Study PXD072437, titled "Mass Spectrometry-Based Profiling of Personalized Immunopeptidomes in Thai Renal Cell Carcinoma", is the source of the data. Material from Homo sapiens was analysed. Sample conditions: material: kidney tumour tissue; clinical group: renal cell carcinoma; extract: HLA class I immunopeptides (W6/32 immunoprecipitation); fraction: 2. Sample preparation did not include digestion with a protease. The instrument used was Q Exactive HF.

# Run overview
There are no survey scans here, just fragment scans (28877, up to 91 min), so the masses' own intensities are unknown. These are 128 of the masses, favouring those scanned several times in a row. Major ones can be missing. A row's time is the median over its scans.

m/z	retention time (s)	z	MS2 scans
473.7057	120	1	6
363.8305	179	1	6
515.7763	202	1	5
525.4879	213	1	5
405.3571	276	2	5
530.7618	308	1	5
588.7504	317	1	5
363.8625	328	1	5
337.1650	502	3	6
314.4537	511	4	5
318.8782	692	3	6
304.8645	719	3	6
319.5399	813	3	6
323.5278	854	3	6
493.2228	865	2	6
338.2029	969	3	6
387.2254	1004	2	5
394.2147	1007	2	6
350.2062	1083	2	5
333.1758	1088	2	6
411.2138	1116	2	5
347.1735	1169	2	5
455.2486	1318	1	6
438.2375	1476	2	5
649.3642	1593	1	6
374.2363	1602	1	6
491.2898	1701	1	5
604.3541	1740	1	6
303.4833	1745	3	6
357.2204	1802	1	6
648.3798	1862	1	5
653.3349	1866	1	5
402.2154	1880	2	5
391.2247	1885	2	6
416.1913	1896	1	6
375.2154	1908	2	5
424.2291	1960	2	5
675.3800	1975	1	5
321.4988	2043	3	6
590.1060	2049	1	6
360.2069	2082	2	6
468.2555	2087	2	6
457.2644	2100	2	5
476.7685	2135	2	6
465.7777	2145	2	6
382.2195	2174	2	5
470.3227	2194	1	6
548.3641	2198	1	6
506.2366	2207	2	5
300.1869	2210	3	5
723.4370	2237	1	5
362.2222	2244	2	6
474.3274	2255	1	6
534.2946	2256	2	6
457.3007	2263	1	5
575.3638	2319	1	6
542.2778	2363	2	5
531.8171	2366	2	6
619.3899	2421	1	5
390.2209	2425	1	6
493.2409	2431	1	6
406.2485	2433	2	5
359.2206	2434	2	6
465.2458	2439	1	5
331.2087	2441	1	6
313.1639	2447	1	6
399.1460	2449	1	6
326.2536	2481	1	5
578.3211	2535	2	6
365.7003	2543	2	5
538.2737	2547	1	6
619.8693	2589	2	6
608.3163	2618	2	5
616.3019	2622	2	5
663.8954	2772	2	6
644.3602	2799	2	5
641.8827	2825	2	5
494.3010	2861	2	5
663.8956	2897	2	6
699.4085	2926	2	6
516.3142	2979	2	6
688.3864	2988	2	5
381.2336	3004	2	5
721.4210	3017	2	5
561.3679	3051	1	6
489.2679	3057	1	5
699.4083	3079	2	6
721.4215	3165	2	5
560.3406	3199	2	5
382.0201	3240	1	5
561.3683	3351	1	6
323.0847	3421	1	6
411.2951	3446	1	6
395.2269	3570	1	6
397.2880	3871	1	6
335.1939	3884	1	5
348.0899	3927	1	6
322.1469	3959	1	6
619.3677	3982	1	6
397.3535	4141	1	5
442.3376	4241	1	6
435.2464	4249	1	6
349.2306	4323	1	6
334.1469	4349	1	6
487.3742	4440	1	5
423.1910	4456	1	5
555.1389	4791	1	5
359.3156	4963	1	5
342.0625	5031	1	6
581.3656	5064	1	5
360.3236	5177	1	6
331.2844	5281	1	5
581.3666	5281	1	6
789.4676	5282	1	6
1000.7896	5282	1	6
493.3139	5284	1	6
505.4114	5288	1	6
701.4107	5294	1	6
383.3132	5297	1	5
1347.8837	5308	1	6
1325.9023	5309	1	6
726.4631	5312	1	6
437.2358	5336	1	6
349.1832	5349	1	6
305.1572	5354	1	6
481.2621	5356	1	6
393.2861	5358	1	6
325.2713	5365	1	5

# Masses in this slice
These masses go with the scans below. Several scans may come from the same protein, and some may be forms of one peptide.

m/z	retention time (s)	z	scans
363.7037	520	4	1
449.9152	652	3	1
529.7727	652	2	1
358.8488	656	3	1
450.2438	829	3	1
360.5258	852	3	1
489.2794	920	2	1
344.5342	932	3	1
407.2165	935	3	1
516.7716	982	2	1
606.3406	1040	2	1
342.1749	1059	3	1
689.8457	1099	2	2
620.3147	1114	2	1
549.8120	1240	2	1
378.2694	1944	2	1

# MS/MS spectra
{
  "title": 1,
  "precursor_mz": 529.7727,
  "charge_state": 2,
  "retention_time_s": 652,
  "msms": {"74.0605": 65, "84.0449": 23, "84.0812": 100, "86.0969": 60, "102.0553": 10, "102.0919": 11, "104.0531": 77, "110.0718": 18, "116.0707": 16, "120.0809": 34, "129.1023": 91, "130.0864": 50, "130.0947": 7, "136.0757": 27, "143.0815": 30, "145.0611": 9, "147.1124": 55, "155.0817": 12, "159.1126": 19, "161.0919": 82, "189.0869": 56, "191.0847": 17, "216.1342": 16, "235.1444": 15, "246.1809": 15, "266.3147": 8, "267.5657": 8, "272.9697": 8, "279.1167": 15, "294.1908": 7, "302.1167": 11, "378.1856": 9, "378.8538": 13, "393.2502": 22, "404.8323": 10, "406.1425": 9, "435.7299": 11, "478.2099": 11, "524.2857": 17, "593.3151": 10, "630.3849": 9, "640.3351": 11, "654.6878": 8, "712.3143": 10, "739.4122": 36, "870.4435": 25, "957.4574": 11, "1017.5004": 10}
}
Candidate: TSMSKMFVK
Conf.: very high, 99%
Protein: Sarcoplasmic/endoplasmic reticulum calcium ATPase 2 (ATP2A2, P16615)
Fragment ions: K-NH3 immonium = 84.0812; y1-H2O = 129.1023; a2 = 161.0919; M immonium = 104.0531; a1 = 74.0605; b2 = 189.0869; y1 = 147.1124; y1-NH3 = 130.0864; y6 = 739.4122; F immonium = 120.0809; y7 = 870.4435; y3 = 393.2502; y4 = 524.2857; int(SK) = 216.1342; y2 = 246.1809; int(MF) = 279.1167; y7++ = 435.7299; b3-H2O = 302.1167; int(MSKM) = 478.2099; int(MFV) = 378.1856

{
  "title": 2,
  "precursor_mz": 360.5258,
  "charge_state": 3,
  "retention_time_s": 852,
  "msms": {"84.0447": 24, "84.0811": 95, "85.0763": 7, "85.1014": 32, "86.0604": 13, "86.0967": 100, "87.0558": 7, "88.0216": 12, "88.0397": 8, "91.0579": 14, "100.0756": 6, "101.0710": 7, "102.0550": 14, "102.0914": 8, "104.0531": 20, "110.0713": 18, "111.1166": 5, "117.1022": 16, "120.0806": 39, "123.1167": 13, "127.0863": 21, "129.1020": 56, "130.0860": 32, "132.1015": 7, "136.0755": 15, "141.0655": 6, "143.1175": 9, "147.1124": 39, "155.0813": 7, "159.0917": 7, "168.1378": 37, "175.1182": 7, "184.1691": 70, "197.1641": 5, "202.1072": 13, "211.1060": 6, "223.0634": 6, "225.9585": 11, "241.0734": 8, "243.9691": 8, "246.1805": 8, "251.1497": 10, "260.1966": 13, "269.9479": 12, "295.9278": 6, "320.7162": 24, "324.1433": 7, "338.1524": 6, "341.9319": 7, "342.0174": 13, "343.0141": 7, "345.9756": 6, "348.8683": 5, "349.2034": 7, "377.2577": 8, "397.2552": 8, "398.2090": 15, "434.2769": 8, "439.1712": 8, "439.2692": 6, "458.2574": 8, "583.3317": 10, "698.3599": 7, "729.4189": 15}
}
Candidate: VQGPDWHLK
Conf.: very high, 99%
Protein: Neuroblast differentiation-associated protein AHNAK (AHNAK, Q09666)
Fragment ions: L/I immonium = 86.0967; K-NH3 immonium = 84.0811; y1-H2O = 129.1020; y1 = 147.1124; y1-NH3 = 130.0860; Q-NH3 immonium = 84.0447; H immonium = 110.0713; y6++ = 398.2090; y2 = 260.1966; y4 = 583.3317; D immonium = 88.0397; y3 = 397.2552; int(DWH) = 439.1712; y5 = 698.3599; Q immonium = 101.0710; W immonium = 159.0917; b2-NH3 = 211.1060

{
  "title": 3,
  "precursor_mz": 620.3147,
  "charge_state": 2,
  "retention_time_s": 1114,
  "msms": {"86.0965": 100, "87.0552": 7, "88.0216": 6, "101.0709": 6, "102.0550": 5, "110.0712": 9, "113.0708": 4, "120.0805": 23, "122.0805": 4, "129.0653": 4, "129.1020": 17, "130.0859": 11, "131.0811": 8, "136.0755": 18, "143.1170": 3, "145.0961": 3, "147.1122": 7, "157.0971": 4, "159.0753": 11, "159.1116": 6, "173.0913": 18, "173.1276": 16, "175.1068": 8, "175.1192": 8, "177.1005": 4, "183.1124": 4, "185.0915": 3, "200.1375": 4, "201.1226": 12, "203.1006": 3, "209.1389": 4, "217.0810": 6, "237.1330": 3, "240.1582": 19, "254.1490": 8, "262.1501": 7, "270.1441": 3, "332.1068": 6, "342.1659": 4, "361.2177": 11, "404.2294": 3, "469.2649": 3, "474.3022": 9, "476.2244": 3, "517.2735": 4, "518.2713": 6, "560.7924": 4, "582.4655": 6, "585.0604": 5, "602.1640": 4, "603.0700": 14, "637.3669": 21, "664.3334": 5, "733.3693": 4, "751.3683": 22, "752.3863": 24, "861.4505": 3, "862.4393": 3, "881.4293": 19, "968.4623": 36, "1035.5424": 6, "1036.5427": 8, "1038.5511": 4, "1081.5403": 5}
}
Candidate: ASLSEDYIVSR
Conf.: very high, 99%
Protein: Dynein axonemal heavy chain 11 (DNAH11, Q96DT5)
Fragment ions: L/I immonium = 86.0965; y8 = 968.4623; y6 = 752.3863; y5 = 637.3669; y7 = 881.4293; Y immonium = 136.0755; int(SL-CO) = 173.1276; int(SL) = 201.1226; y3 = 361.2177; b2 = 159.0753; y4 = 474.3022; y1 = 175.1192; b3-H2O = 254.1490; a2 = 131.0811; y2 = 262.1501; int(SED) = 332.1068; int(SE) = 217.0810; y9 = 1081.5403; E immonium = 102.0550; int(SL-H2O) = 183.1124; y8-NH3++ = 476.2244

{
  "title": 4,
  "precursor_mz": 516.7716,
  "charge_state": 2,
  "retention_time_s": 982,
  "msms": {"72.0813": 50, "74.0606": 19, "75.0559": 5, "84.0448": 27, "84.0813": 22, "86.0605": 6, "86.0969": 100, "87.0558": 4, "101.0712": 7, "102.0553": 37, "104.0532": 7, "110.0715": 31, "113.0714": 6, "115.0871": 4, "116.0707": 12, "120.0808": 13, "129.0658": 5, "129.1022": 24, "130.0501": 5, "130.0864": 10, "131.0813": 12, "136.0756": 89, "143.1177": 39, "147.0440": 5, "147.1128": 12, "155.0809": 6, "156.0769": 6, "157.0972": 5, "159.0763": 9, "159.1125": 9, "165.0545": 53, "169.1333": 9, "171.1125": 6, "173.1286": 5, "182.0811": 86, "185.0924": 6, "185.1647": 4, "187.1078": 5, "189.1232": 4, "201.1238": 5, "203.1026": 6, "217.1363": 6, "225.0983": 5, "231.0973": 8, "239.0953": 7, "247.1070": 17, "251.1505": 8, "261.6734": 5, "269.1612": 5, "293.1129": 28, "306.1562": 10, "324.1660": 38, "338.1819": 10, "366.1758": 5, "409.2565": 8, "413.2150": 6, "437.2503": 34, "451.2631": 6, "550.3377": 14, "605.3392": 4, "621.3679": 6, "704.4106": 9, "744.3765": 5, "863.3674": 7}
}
Candidate: VSHLIATEY
Conf.: very high, 99%
Protein: Methionine--tRNA ligase, cytoplasmic (MARS1, P56192)
Fragment ions: L/I immonium = 86.0969; Y immonium = 136.0756; y1 = 182.0811; V immonium = 72.0813; b3 = 324.1660; E immonium = 102.0553; b4 = 437.2503; H immonium = 110.0715; y2-H2O = 293.1129; E-H2O immonium = 84.0448; T immonium = 74.0606; b5 = 550.3377; int(SHL) = 338.1819; b3-H2O = 306.1562; a2 = 159.1125; b7-H2O = 704.4106; int(HL) = 251.1505; a4 = 409.2565; int(TE) = 231.0973; int(SHLI) = 451.2631; int(TE-CO) = 203.1026; b6 = 621.3679; int(SH) = 225.0983; b2 = 187.1078

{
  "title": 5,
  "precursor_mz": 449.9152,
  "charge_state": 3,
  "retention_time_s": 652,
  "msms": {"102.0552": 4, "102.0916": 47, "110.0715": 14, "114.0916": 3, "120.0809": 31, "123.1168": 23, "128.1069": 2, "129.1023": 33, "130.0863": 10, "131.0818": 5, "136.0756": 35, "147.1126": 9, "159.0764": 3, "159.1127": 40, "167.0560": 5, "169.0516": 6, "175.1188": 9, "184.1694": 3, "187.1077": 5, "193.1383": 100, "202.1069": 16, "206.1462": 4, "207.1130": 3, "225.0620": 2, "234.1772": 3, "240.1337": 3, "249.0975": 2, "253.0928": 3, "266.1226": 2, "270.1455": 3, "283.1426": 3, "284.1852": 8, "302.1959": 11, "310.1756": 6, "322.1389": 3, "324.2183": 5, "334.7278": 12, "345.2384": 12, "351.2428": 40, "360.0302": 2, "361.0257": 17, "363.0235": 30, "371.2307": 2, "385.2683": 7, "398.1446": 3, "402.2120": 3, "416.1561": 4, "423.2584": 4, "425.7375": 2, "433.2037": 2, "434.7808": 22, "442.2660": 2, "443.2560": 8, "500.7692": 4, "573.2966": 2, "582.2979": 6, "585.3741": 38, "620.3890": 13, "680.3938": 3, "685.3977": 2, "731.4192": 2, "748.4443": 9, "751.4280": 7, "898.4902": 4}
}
Candidate: KSAYFAEKLYK
Conf.: very high, 99%
Protein: Annexin A4 (ANXA4, P09525)
Fragment ions: Y immonium = 136.0756; y1-H2O = 129.1023; F immonium = 120.0809; y1-NH3 = 130.0863; y1 = 147.1126; y6 = 751.4280; y2 = 310.1756; E immonium = 102.0552; y3 = 423.2584; y7 = 898.4902; y5 = 680.3938; b3-NH3 = 270.1455; b4-NH3 = 433.2037

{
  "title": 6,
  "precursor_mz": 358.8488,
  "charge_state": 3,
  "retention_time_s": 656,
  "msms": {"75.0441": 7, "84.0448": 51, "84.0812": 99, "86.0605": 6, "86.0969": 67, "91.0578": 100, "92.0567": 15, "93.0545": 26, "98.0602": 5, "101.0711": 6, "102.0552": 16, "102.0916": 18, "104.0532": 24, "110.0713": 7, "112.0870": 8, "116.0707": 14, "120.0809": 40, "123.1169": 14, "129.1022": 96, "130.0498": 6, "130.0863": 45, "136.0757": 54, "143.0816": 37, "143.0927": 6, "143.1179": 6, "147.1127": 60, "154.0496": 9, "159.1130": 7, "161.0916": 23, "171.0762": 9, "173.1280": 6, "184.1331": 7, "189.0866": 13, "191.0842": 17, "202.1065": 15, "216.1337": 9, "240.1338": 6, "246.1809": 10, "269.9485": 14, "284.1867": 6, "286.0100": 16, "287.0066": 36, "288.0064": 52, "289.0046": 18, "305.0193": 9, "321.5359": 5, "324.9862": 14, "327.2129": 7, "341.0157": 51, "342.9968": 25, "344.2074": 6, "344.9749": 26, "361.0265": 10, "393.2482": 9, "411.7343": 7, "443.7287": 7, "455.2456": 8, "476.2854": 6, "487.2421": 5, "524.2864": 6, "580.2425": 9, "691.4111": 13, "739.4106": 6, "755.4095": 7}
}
Against scan 1, the neutral mass is about 15.99 Da heavier. The peaks in common include that scan's b2, y1, y2, y3, y4 and y6. Shifted by that mass, divided by the ion's charge: that scan's y7++ to 443.7287.
Candidate: TSM[+15.9949]SKMFVK
Conf.: moderate, 75%
Runners-up: TSMSKM[+15.9949]FVK (very low, 25%)
The peaks do not settle the modification site.
Protein: Sarcoplasmic/endoplasmic reticulum calcium ATPase 2 (ATP2A2, P16615)
Fragment ions, assuming the first: K-NH3 immonium = 84.0812; y1-H2O = 129.1022; y1 = 147.1127; y1-NH3 = 130.0863; F immonium = 120.0809; M immonium = 104.0532; a2 = 161.0916; b2 = 189.0866; y2 = 246.1809; y3 = 393.2482; b2-H2O = 171.0762; y8-CH4SO++ = 455.2456; y7++ = 443.7287; y6 = 739.4106; y4 = 524.2864; y8++ = 487.2421

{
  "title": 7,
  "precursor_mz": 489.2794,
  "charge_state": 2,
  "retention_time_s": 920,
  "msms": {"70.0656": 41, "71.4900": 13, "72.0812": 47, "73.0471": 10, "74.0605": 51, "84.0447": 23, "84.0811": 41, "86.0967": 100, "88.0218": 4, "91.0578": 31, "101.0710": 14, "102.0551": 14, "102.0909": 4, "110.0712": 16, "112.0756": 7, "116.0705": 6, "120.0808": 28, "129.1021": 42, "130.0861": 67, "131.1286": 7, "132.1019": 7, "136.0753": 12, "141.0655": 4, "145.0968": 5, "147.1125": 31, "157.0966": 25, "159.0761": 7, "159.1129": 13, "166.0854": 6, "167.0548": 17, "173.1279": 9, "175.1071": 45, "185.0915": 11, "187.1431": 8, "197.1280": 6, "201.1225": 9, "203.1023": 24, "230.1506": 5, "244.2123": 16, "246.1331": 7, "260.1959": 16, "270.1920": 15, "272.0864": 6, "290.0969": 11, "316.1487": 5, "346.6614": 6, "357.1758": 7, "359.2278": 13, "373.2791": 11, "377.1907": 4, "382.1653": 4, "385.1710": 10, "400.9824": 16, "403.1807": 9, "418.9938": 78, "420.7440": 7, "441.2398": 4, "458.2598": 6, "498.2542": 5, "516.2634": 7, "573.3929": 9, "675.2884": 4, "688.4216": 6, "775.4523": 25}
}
Candidate: TTSDSILLK
Conf.: very high, 99%
Protein: Target of Nesh-SH3 (ABI3BP, Q7Z7G0)
Fragment ions: L/I immonium = 86.0967; y1-NH3 = 130.0861; a1 = 74.0605; a2 = 175.1071; y1-H2O = 129.1021; K-NH3 immonium = 84.0811; y1 = 147.1125; y7 = 775.4523; b2 = 203.1023; y2 = 260.1959; y3 = 373.2791; int(SDS) = 290.0969; b2-H2O = 185.0915; y5 = 573.3929; int(SDSI) = 403.1807; y6 = 688.4216; int(SDS-H2O) = 272.0864; int(DSI) = 316.1487

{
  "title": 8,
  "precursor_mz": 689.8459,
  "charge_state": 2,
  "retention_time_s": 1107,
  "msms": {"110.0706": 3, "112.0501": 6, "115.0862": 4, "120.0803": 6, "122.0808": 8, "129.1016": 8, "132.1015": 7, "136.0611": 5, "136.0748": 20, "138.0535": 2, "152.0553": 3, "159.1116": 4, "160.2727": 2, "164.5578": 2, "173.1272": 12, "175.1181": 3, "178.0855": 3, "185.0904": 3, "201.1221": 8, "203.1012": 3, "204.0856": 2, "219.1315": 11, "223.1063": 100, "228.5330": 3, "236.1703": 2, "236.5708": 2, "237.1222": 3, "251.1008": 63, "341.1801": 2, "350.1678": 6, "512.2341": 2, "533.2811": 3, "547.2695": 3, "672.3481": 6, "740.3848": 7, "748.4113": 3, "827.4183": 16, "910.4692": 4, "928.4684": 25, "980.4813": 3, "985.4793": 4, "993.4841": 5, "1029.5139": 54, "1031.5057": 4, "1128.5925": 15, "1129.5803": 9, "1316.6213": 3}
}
Candidate: SYVTTSTRTYSL
Conf.: very high, 99%
Protein: Vimentin (VIM, P08670)
Fragment ions: a2 = 223.1063; b2 = 251.1008; y9 = 1029.5139; y8 = 928.4684; Y immonium = 136.0748; y7 = 827.4183; y10 = 1128.5925; y2 = 219.1315; y2-H2O = 201.1221; y1 = 132.1015; y6 = 740.3848; b3 = 350.1678; int(TT-H2O) = 185.0904; int(TT) = 203.1012

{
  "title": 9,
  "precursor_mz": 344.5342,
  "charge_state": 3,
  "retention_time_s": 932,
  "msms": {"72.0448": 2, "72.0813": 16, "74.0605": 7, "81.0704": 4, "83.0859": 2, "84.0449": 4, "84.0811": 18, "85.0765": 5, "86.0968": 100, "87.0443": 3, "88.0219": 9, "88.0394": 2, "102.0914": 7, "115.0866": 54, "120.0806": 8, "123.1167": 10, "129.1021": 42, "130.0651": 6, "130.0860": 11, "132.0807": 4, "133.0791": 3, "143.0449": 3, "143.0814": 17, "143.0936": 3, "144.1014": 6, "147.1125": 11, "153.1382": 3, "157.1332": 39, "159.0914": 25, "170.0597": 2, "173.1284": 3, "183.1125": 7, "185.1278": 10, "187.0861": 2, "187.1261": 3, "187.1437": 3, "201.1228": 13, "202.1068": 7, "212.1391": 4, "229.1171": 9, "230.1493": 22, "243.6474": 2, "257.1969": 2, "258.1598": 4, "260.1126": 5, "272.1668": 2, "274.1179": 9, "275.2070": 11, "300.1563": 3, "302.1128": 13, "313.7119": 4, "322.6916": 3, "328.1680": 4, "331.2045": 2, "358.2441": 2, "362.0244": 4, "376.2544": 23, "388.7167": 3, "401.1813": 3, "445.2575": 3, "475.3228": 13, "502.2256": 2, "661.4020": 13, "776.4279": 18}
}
Candidate: AALDWVTKK
Conf.: very high, 99%
Protein: WD repeat-containing protein 46 (WDR46, O15213)
Fragment ions: L/I immonium = 86.0968; a2 = 115.0866; y1-H2O = 129.1021; int(AL-CO) = 157.1332; W immonium = 159.0914; y3 = 376.2544; int(TK) = 230.1493; y6 = 776.4279; K-NH3 immonium = 84.0811; b2 = 143.0814; V immonium = 72.0813; y5 = 661.4020; int(VT) = 201.1228; y4 = 475.3228; int(DW) = 302.1128; y2 = 275.2070; y1 = 147.1125; y1-NH3 = 130.0860; int(AL) = 185.1278; int(LD) = 229.1171; int(DW-CO) = 274.1179; y1++ = 74.0605; int(VT-H2O) = 183.1125; int(TK-H2O) = 212.1391; int(DWV) = 401.1813; int(ALD) = 300.1563; y5-NH3++ = 322.6916; int(VT-CO) = 173.1284; y7++ = 445.2575; y6++ = 388.7167; int(DWVT) = 502.2256; y5++ = 331.2045; y3-H2O = 358.2441; y2-H2O = 257.1969; D immonium = 88.0394

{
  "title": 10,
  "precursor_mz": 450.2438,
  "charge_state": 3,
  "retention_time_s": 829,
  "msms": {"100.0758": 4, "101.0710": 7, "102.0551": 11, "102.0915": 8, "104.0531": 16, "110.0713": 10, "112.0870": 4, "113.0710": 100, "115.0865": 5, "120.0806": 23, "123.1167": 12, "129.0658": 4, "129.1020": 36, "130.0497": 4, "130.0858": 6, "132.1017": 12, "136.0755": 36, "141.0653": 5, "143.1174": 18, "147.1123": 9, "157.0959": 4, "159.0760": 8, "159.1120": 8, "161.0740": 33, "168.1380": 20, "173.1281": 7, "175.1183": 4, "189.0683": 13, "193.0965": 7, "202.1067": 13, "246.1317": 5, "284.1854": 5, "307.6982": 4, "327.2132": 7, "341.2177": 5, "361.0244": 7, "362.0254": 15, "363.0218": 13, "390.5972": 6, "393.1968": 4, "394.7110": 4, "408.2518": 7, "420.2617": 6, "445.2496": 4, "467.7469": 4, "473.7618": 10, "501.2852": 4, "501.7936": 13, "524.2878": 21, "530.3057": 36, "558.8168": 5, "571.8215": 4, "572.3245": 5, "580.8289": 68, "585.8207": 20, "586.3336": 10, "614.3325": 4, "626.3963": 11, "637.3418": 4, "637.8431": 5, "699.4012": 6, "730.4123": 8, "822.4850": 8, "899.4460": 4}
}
Candidate: GMTGYGRPRQII
Conf.: high, 95%
Protein: Transgelin (TAGLN, Q01995)
Fragment ions: y10++ = 580.8289; Y immonium = 136.0755; y9++ = 530.3057; a2 = 161.0740; M immonium = 104.0531; b2 = 189.0683; y8++ = 501.7936; y1 = 132.1017; y5 = 626.3963; y7-NH3 = 822.4850; Q immonium = 101.0710; y7++ = 420.2617; y11-H2O++ iso1 = 637.8431; y10-H2O++ iso1 = 572.3245; y11-H2O++ = 637.3418; y10-H2O++ = 571.8215; R-NH3 immonium = 112.0870

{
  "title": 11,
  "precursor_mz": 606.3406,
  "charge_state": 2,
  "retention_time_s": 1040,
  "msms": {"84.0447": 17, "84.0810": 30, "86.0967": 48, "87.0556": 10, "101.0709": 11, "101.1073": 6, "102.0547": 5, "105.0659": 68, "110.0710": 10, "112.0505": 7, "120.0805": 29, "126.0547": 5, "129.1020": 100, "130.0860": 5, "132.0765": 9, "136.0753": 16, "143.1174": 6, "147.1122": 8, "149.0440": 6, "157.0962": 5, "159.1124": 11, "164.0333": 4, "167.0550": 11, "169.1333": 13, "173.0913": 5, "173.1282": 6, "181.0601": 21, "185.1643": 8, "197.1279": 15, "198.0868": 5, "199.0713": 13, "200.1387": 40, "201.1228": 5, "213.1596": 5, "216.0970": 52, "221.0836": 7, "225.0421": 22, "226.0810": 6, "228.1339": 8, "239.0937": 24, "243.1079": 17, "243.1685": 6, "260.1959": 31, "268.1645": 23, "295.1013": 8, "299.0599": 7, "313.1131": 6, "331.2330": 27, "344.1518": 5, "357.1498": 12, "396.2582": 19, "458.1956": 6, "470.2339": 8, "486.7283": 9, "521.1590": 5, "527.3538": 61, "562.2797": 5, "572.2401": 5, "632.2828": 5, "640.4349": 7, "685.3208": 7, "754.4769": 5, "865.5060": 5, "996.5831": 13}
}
Candidate: SQNQNLPVAKL
Conf.: very high, 99%
Protein: Phosphatidylinositol-binding clathrin assembly protein (PICALM, Q13492)
Fragment ions: y5 = 527.3538; b2 = 216.0970; L/I immonium = 86.0967; y2 = 260.1959; K-NH3 immonium = 84.0810; y3 = 331.2330; int(PVA) = 268.1645; int(PVAK) = 396.2582; Q-NH3 immonium = 84.0447; b2-NH3 = 199.0713; y9 = 996.5831; int(NQN) = 357.1498; Q immonium = 101.0709; N immonium = 87.0556; int(NQNL) = 470.2339; y6 = 640.4349; b6 = 685.3208; b4 = 458.1956; b3-NH3 = 313.1131; y2-NH3 = 243.1685; K immonium = 101.1073; y7 = 754.4769; b5 = 572.2401; b2-H2O = 198.0868; y8-NH3 = 865.5060

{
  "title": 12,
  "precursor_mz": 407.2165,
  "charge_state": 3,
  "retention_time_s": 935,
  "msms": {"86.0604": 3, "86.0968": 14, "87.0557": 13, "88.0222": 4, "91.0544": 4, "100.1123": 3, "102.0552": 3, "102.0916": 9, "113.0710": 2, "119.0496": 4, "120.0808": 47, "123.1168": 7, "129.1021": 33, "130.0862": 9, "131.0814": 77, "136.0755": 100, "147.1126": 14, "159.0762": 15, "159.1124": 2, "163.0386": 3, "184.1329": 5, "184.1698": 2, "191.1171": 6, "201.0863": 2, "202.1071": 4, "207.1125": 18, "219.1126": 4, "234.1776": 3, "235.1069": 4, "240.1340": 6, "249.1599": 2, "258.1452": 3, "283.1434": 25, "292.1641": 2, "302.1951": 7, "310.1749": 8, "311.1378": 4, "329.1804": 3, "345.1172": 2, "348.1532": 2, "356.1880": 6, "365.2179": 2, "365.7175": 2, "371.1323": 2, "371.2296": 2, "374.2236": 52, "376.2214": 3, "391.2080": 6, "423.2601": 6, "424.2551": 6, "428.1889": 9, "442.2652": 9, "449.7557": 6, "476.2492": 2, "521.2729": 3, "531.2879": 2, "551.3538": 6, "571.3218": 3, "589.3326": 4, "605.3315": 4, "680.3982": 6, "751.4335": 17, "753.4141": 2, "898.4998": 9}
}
Relative to scan 5, this peptide measures about 128.10 Da lighter. Shared peaks include scan 5's y1, y2, y3, y5, y6 and y7.
Candidate: SAYFAEKLYK
Conf.: very high, 99%
Protein: Annexin A4 (ANXA4, P09525)
Fragment ions: Y immonium = 136.0755; a2 = 131.0814; F immonium = 120.0808; y1-H2O = 129.1021; int(YF-CO) = 283.1434; int(AY-CO) = 207.1125; y6 = 751.4335; b2 = 159.0762; L/I immonium = 86.0968; y1 = 147.1126; int(AEKL) = 442.2652; y1-NH3 = 130.0862; y7 = 898.4998; y2 = 310.1749; int(EK-H2O) = 240.1340; y7++ = 449.7557; y3 = 423.2601; y5 = 680.3982; int(FA-CO) = 191.1171; y4 = 551.3538; int(YF) = 311.1378; int(AY) = 235.1069; int(FA) = 219.1126; int(EK) = 258.1452; int(AEK) = 329.1804; y6++ = 376.2214; E immonium = 102.0552; y8++ = 531.2879; int(FAE) = 348.1532; int(EKL) = 371.2296; int(AE) = 201.0863; y2-H2O = 292.1641; int(FAEK) = 476.2492

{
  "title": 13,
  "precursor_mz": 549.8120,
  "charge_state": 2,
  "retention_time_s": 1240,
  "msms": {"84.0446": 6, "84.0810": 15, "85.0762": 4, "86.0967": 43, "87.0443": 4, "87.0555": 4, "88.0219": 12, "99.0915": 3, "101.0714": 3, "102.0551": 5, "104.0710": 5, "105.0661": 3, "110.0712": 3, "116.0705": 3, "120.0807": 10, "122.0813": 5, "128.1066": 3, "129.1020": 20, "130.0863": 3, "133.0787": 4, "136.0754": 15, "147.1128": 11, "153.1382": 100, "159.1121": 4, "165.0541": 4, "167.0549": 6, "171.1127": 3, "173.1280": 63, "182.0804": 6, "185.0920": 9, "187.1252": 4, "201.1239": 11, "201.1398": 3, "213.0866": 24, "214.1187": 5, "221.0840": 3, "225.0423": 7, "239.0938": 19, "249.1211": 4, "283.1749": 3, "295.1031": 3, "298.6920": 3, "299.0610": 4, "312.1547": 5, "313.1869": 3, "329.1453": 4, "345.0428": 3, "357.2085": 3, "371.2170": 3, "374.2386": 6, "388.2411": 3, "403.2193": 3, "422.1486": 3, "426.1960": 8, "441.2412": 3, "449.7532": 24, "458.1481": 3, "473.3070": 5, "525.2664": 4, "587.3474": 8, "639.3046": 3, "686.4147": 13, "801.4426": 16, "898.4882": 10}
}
Candidate: SIPDVNVNLK
Conf.: very high, 99%
Protein: Neuroblast differentiation-associated protein AHNAK (AHNAK, Q09666)
Fragment ions: a2 = 173.1280; L/I immonium = 86.0967; y8++ = 449.7532; y1-H2O = 129.1020; y7 = 801.4426; K-NH3 immonium = 84.0810; y6 = 686.4147; y1 = 147.1128; b2 = 201.1239; y8 = 898.4882; int(PDVN) = 426.1960; y5 = 587.3474; y3 = 374.2386; y4 = 473.3070; int(PDV) = 312.1547; int(PDVNV) = 525.2664; int(DVN) = 329.1453; N immonium = 87.0555; int(PDVNVN) = 639.3046; y1-NH3 = 130.0863; y8-NH3++ = 441.2412; int(VNV) = 313.1869; y3-NH3 = 357.2085

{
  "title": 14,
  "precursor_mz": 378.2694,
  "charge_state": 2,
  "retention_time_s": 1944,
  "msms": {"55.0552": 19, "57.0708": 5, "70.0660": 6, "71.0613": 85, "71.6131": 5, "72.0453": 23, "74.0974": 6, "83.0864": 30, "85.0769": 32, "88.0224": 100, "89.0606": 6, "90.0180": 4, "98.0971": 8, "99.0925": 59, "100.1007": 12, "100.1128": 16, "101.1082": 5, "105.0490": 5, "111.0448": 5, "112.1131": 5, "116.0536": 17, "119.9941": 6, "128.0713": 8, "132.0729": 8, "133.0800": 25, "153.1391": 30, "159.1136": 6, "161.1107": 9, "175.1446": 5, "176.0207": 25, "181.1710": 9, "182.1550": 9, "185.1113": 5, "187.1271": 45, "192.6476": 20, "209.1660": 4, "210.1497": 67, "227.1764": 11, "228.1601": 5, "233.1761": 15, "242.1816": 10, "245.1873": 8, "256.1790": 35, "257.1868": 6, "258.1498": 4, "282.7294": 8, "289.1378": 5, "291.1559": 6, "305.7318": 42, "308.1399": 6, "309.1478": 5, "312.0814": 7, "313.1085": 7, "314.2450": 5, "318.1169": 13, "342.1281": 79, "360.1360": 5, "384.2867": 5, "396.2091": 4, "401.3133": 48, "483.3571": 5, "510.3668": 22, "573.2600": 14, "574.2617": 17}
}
Candidate: no confident match

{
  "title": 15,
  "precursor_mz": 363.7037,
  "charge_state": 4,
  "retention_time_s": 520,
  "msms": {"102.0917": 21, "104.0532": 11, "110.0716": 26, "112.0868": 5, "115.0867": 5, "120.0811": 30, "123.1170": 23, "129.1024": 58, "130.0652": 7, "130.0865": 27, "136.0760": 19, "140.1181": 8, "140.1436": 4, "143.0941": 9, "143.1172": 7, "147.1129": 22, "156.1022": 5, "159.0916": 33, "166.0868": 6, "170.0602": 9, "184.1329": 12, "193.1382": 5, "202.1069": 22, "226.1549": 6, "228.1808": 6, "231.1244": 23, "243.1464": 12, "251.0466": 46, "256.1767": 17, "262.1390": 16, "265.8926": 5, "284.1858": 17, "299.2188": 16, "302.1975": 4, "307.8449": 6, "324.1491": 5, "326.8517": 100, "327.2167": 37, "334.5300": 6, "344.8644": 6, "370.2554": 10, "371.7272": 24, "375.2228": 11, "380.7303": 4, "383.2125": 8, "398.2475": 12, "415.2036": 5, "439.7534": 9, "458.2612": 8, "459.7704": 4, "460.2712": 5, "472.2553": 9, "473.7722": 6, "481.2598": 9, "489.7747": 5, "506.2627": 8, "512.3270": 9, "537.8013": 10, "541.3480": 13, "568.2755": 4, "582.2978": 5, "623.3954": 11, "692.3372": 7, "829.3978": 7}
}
Candidate: RVAAPKHWMLDK
Conf.: very high, 99%
Protein: Small ribosomal subunit protein eS4, X isoform (RPS4X, P62701) (or a close relative)
Fragment ions: y1-H2O = 129.1024; b3 = 327.2167; W immonium = 159.0916; b2-NH3++ = 120.0811; y1-NH3 = 130.0865; H immonium = 110.0716; b7-H2O++ = 371.7272; y1 = 147.1129; b2 = 256.1767; a3 = 299.2188; y2 = 262.1390; b4 = 398.2475; b6 = 623.3954; y3 = 375.2228; M immonium = 104.0532; a4 = 370.2554; y4 = 506.2627; y6 = 829.3978; y5 = 692.3372; b8++ = 473.7722; a2 = 228.1808; R-NH3 immonium = 112.0868; y6++ = 415.2036; b7++ = 380.7303

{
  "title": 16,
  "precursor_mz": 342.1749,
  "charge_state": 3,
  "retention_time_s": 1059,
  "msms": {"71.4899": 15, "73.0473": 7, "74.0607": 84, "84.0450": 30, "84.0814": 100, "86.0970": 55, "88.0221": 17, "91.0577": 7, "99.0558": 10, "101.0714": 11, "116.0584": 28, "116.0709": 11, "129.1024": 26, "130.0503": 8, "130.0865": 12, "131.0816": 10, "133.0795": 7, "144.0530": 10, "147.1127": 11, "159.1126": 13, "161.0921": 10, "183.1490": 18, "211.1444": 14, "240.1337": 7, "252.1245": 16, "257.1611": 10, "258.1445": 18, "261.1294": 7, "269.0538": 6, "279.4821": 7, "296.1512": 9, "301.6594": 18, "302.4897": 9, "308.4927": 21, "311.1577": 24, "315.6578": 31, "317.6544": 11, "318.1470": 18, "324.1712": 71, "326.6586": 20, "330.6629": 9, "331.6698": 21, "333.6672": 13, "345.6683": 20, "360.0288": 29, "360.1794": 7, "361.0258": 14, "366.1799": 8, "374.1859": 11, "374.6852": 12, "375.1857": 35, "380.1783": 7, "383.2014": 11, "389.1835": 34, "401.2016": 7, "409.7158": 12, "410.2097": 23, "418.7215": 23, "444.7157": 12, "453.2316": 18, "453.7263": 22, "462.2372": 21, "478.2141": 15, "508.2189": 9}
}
Candidate: AAFFNTPEK
Conf.: low, 55%
Protein: H(+)/Cl(-) exchange transporter 7 (CLCN7, P51798), if the peptide is right
Fragment ions: K-NH3 immonium = 84.0814; y1++ = 74.0607; E-H2O immonium = 84.0450; y1-H2O = 129.1024; y2-H2O = 258.1445; y1-NH3 = 130.0865; y1 = 147.1127

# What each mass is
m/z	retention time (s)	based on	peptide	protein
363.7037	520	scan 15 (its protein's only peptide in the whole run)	RVAAPKHWMLDK	RPS4X (or a close relative) (rests on one peptide)
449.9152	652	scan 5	KSAYFAEKLYK	ANXA4
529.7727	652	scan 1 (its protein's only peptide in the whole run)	TSMSKMFVK	ATP2A2 (rests on one peptide)
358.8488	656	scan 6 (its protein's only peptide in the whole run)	TSM[+15.9949]SKMFVK (site uncertain)	ATP2A2 (rests on one peptide)
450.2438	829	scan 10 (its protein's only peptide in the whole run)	GMTGYGRPRQII	TAGLN (rests on one peptide)
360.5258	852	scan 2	VQGPDWHLK	AHNAK
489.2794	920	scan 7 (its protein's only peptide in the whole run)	TTSDSILLK	ABI3BP (rests on one peptide)
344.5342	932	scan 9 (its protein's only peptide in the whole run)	AALDWVTKK	WDR46 (rests on one peptide)
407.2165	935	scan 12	SAYFAEKLYK	ANXA4
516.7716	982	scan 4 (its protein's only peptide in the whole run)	VSHLIATEY	MARS1 (rests on one peptide)
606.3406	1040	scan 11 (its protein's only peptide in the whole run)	SQNQNLPVAKL	PICALM (rests on one peptide)
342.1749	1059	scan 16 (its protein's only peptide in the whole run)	AAFFNTPEK (uncertain)	CLCN7, if the peptide is right (rests on one peptide)
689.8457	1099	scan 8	SYVTTSTRTYSL	VIM
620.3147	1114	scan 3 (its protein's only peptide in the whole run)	ASLSEDYIVSR	DNAH11 (rests on one peptide)
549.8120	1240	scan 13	SIPDVNVNLK	AHNAK
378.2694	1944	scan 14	unknown	-

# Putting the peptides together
- Scans 2 and 13: 2 peptides of Neuroblast differentiation-associated protein AHNAK (AHNAK, Q09666). These scans cover residues 868-876 and 5195-5204 of its 5890 residues.
- Scans 5 and 12: 2 peptides of Annexin A4 (ANXA4, P09525). These scans cover residues 246-256 of its 319 residues.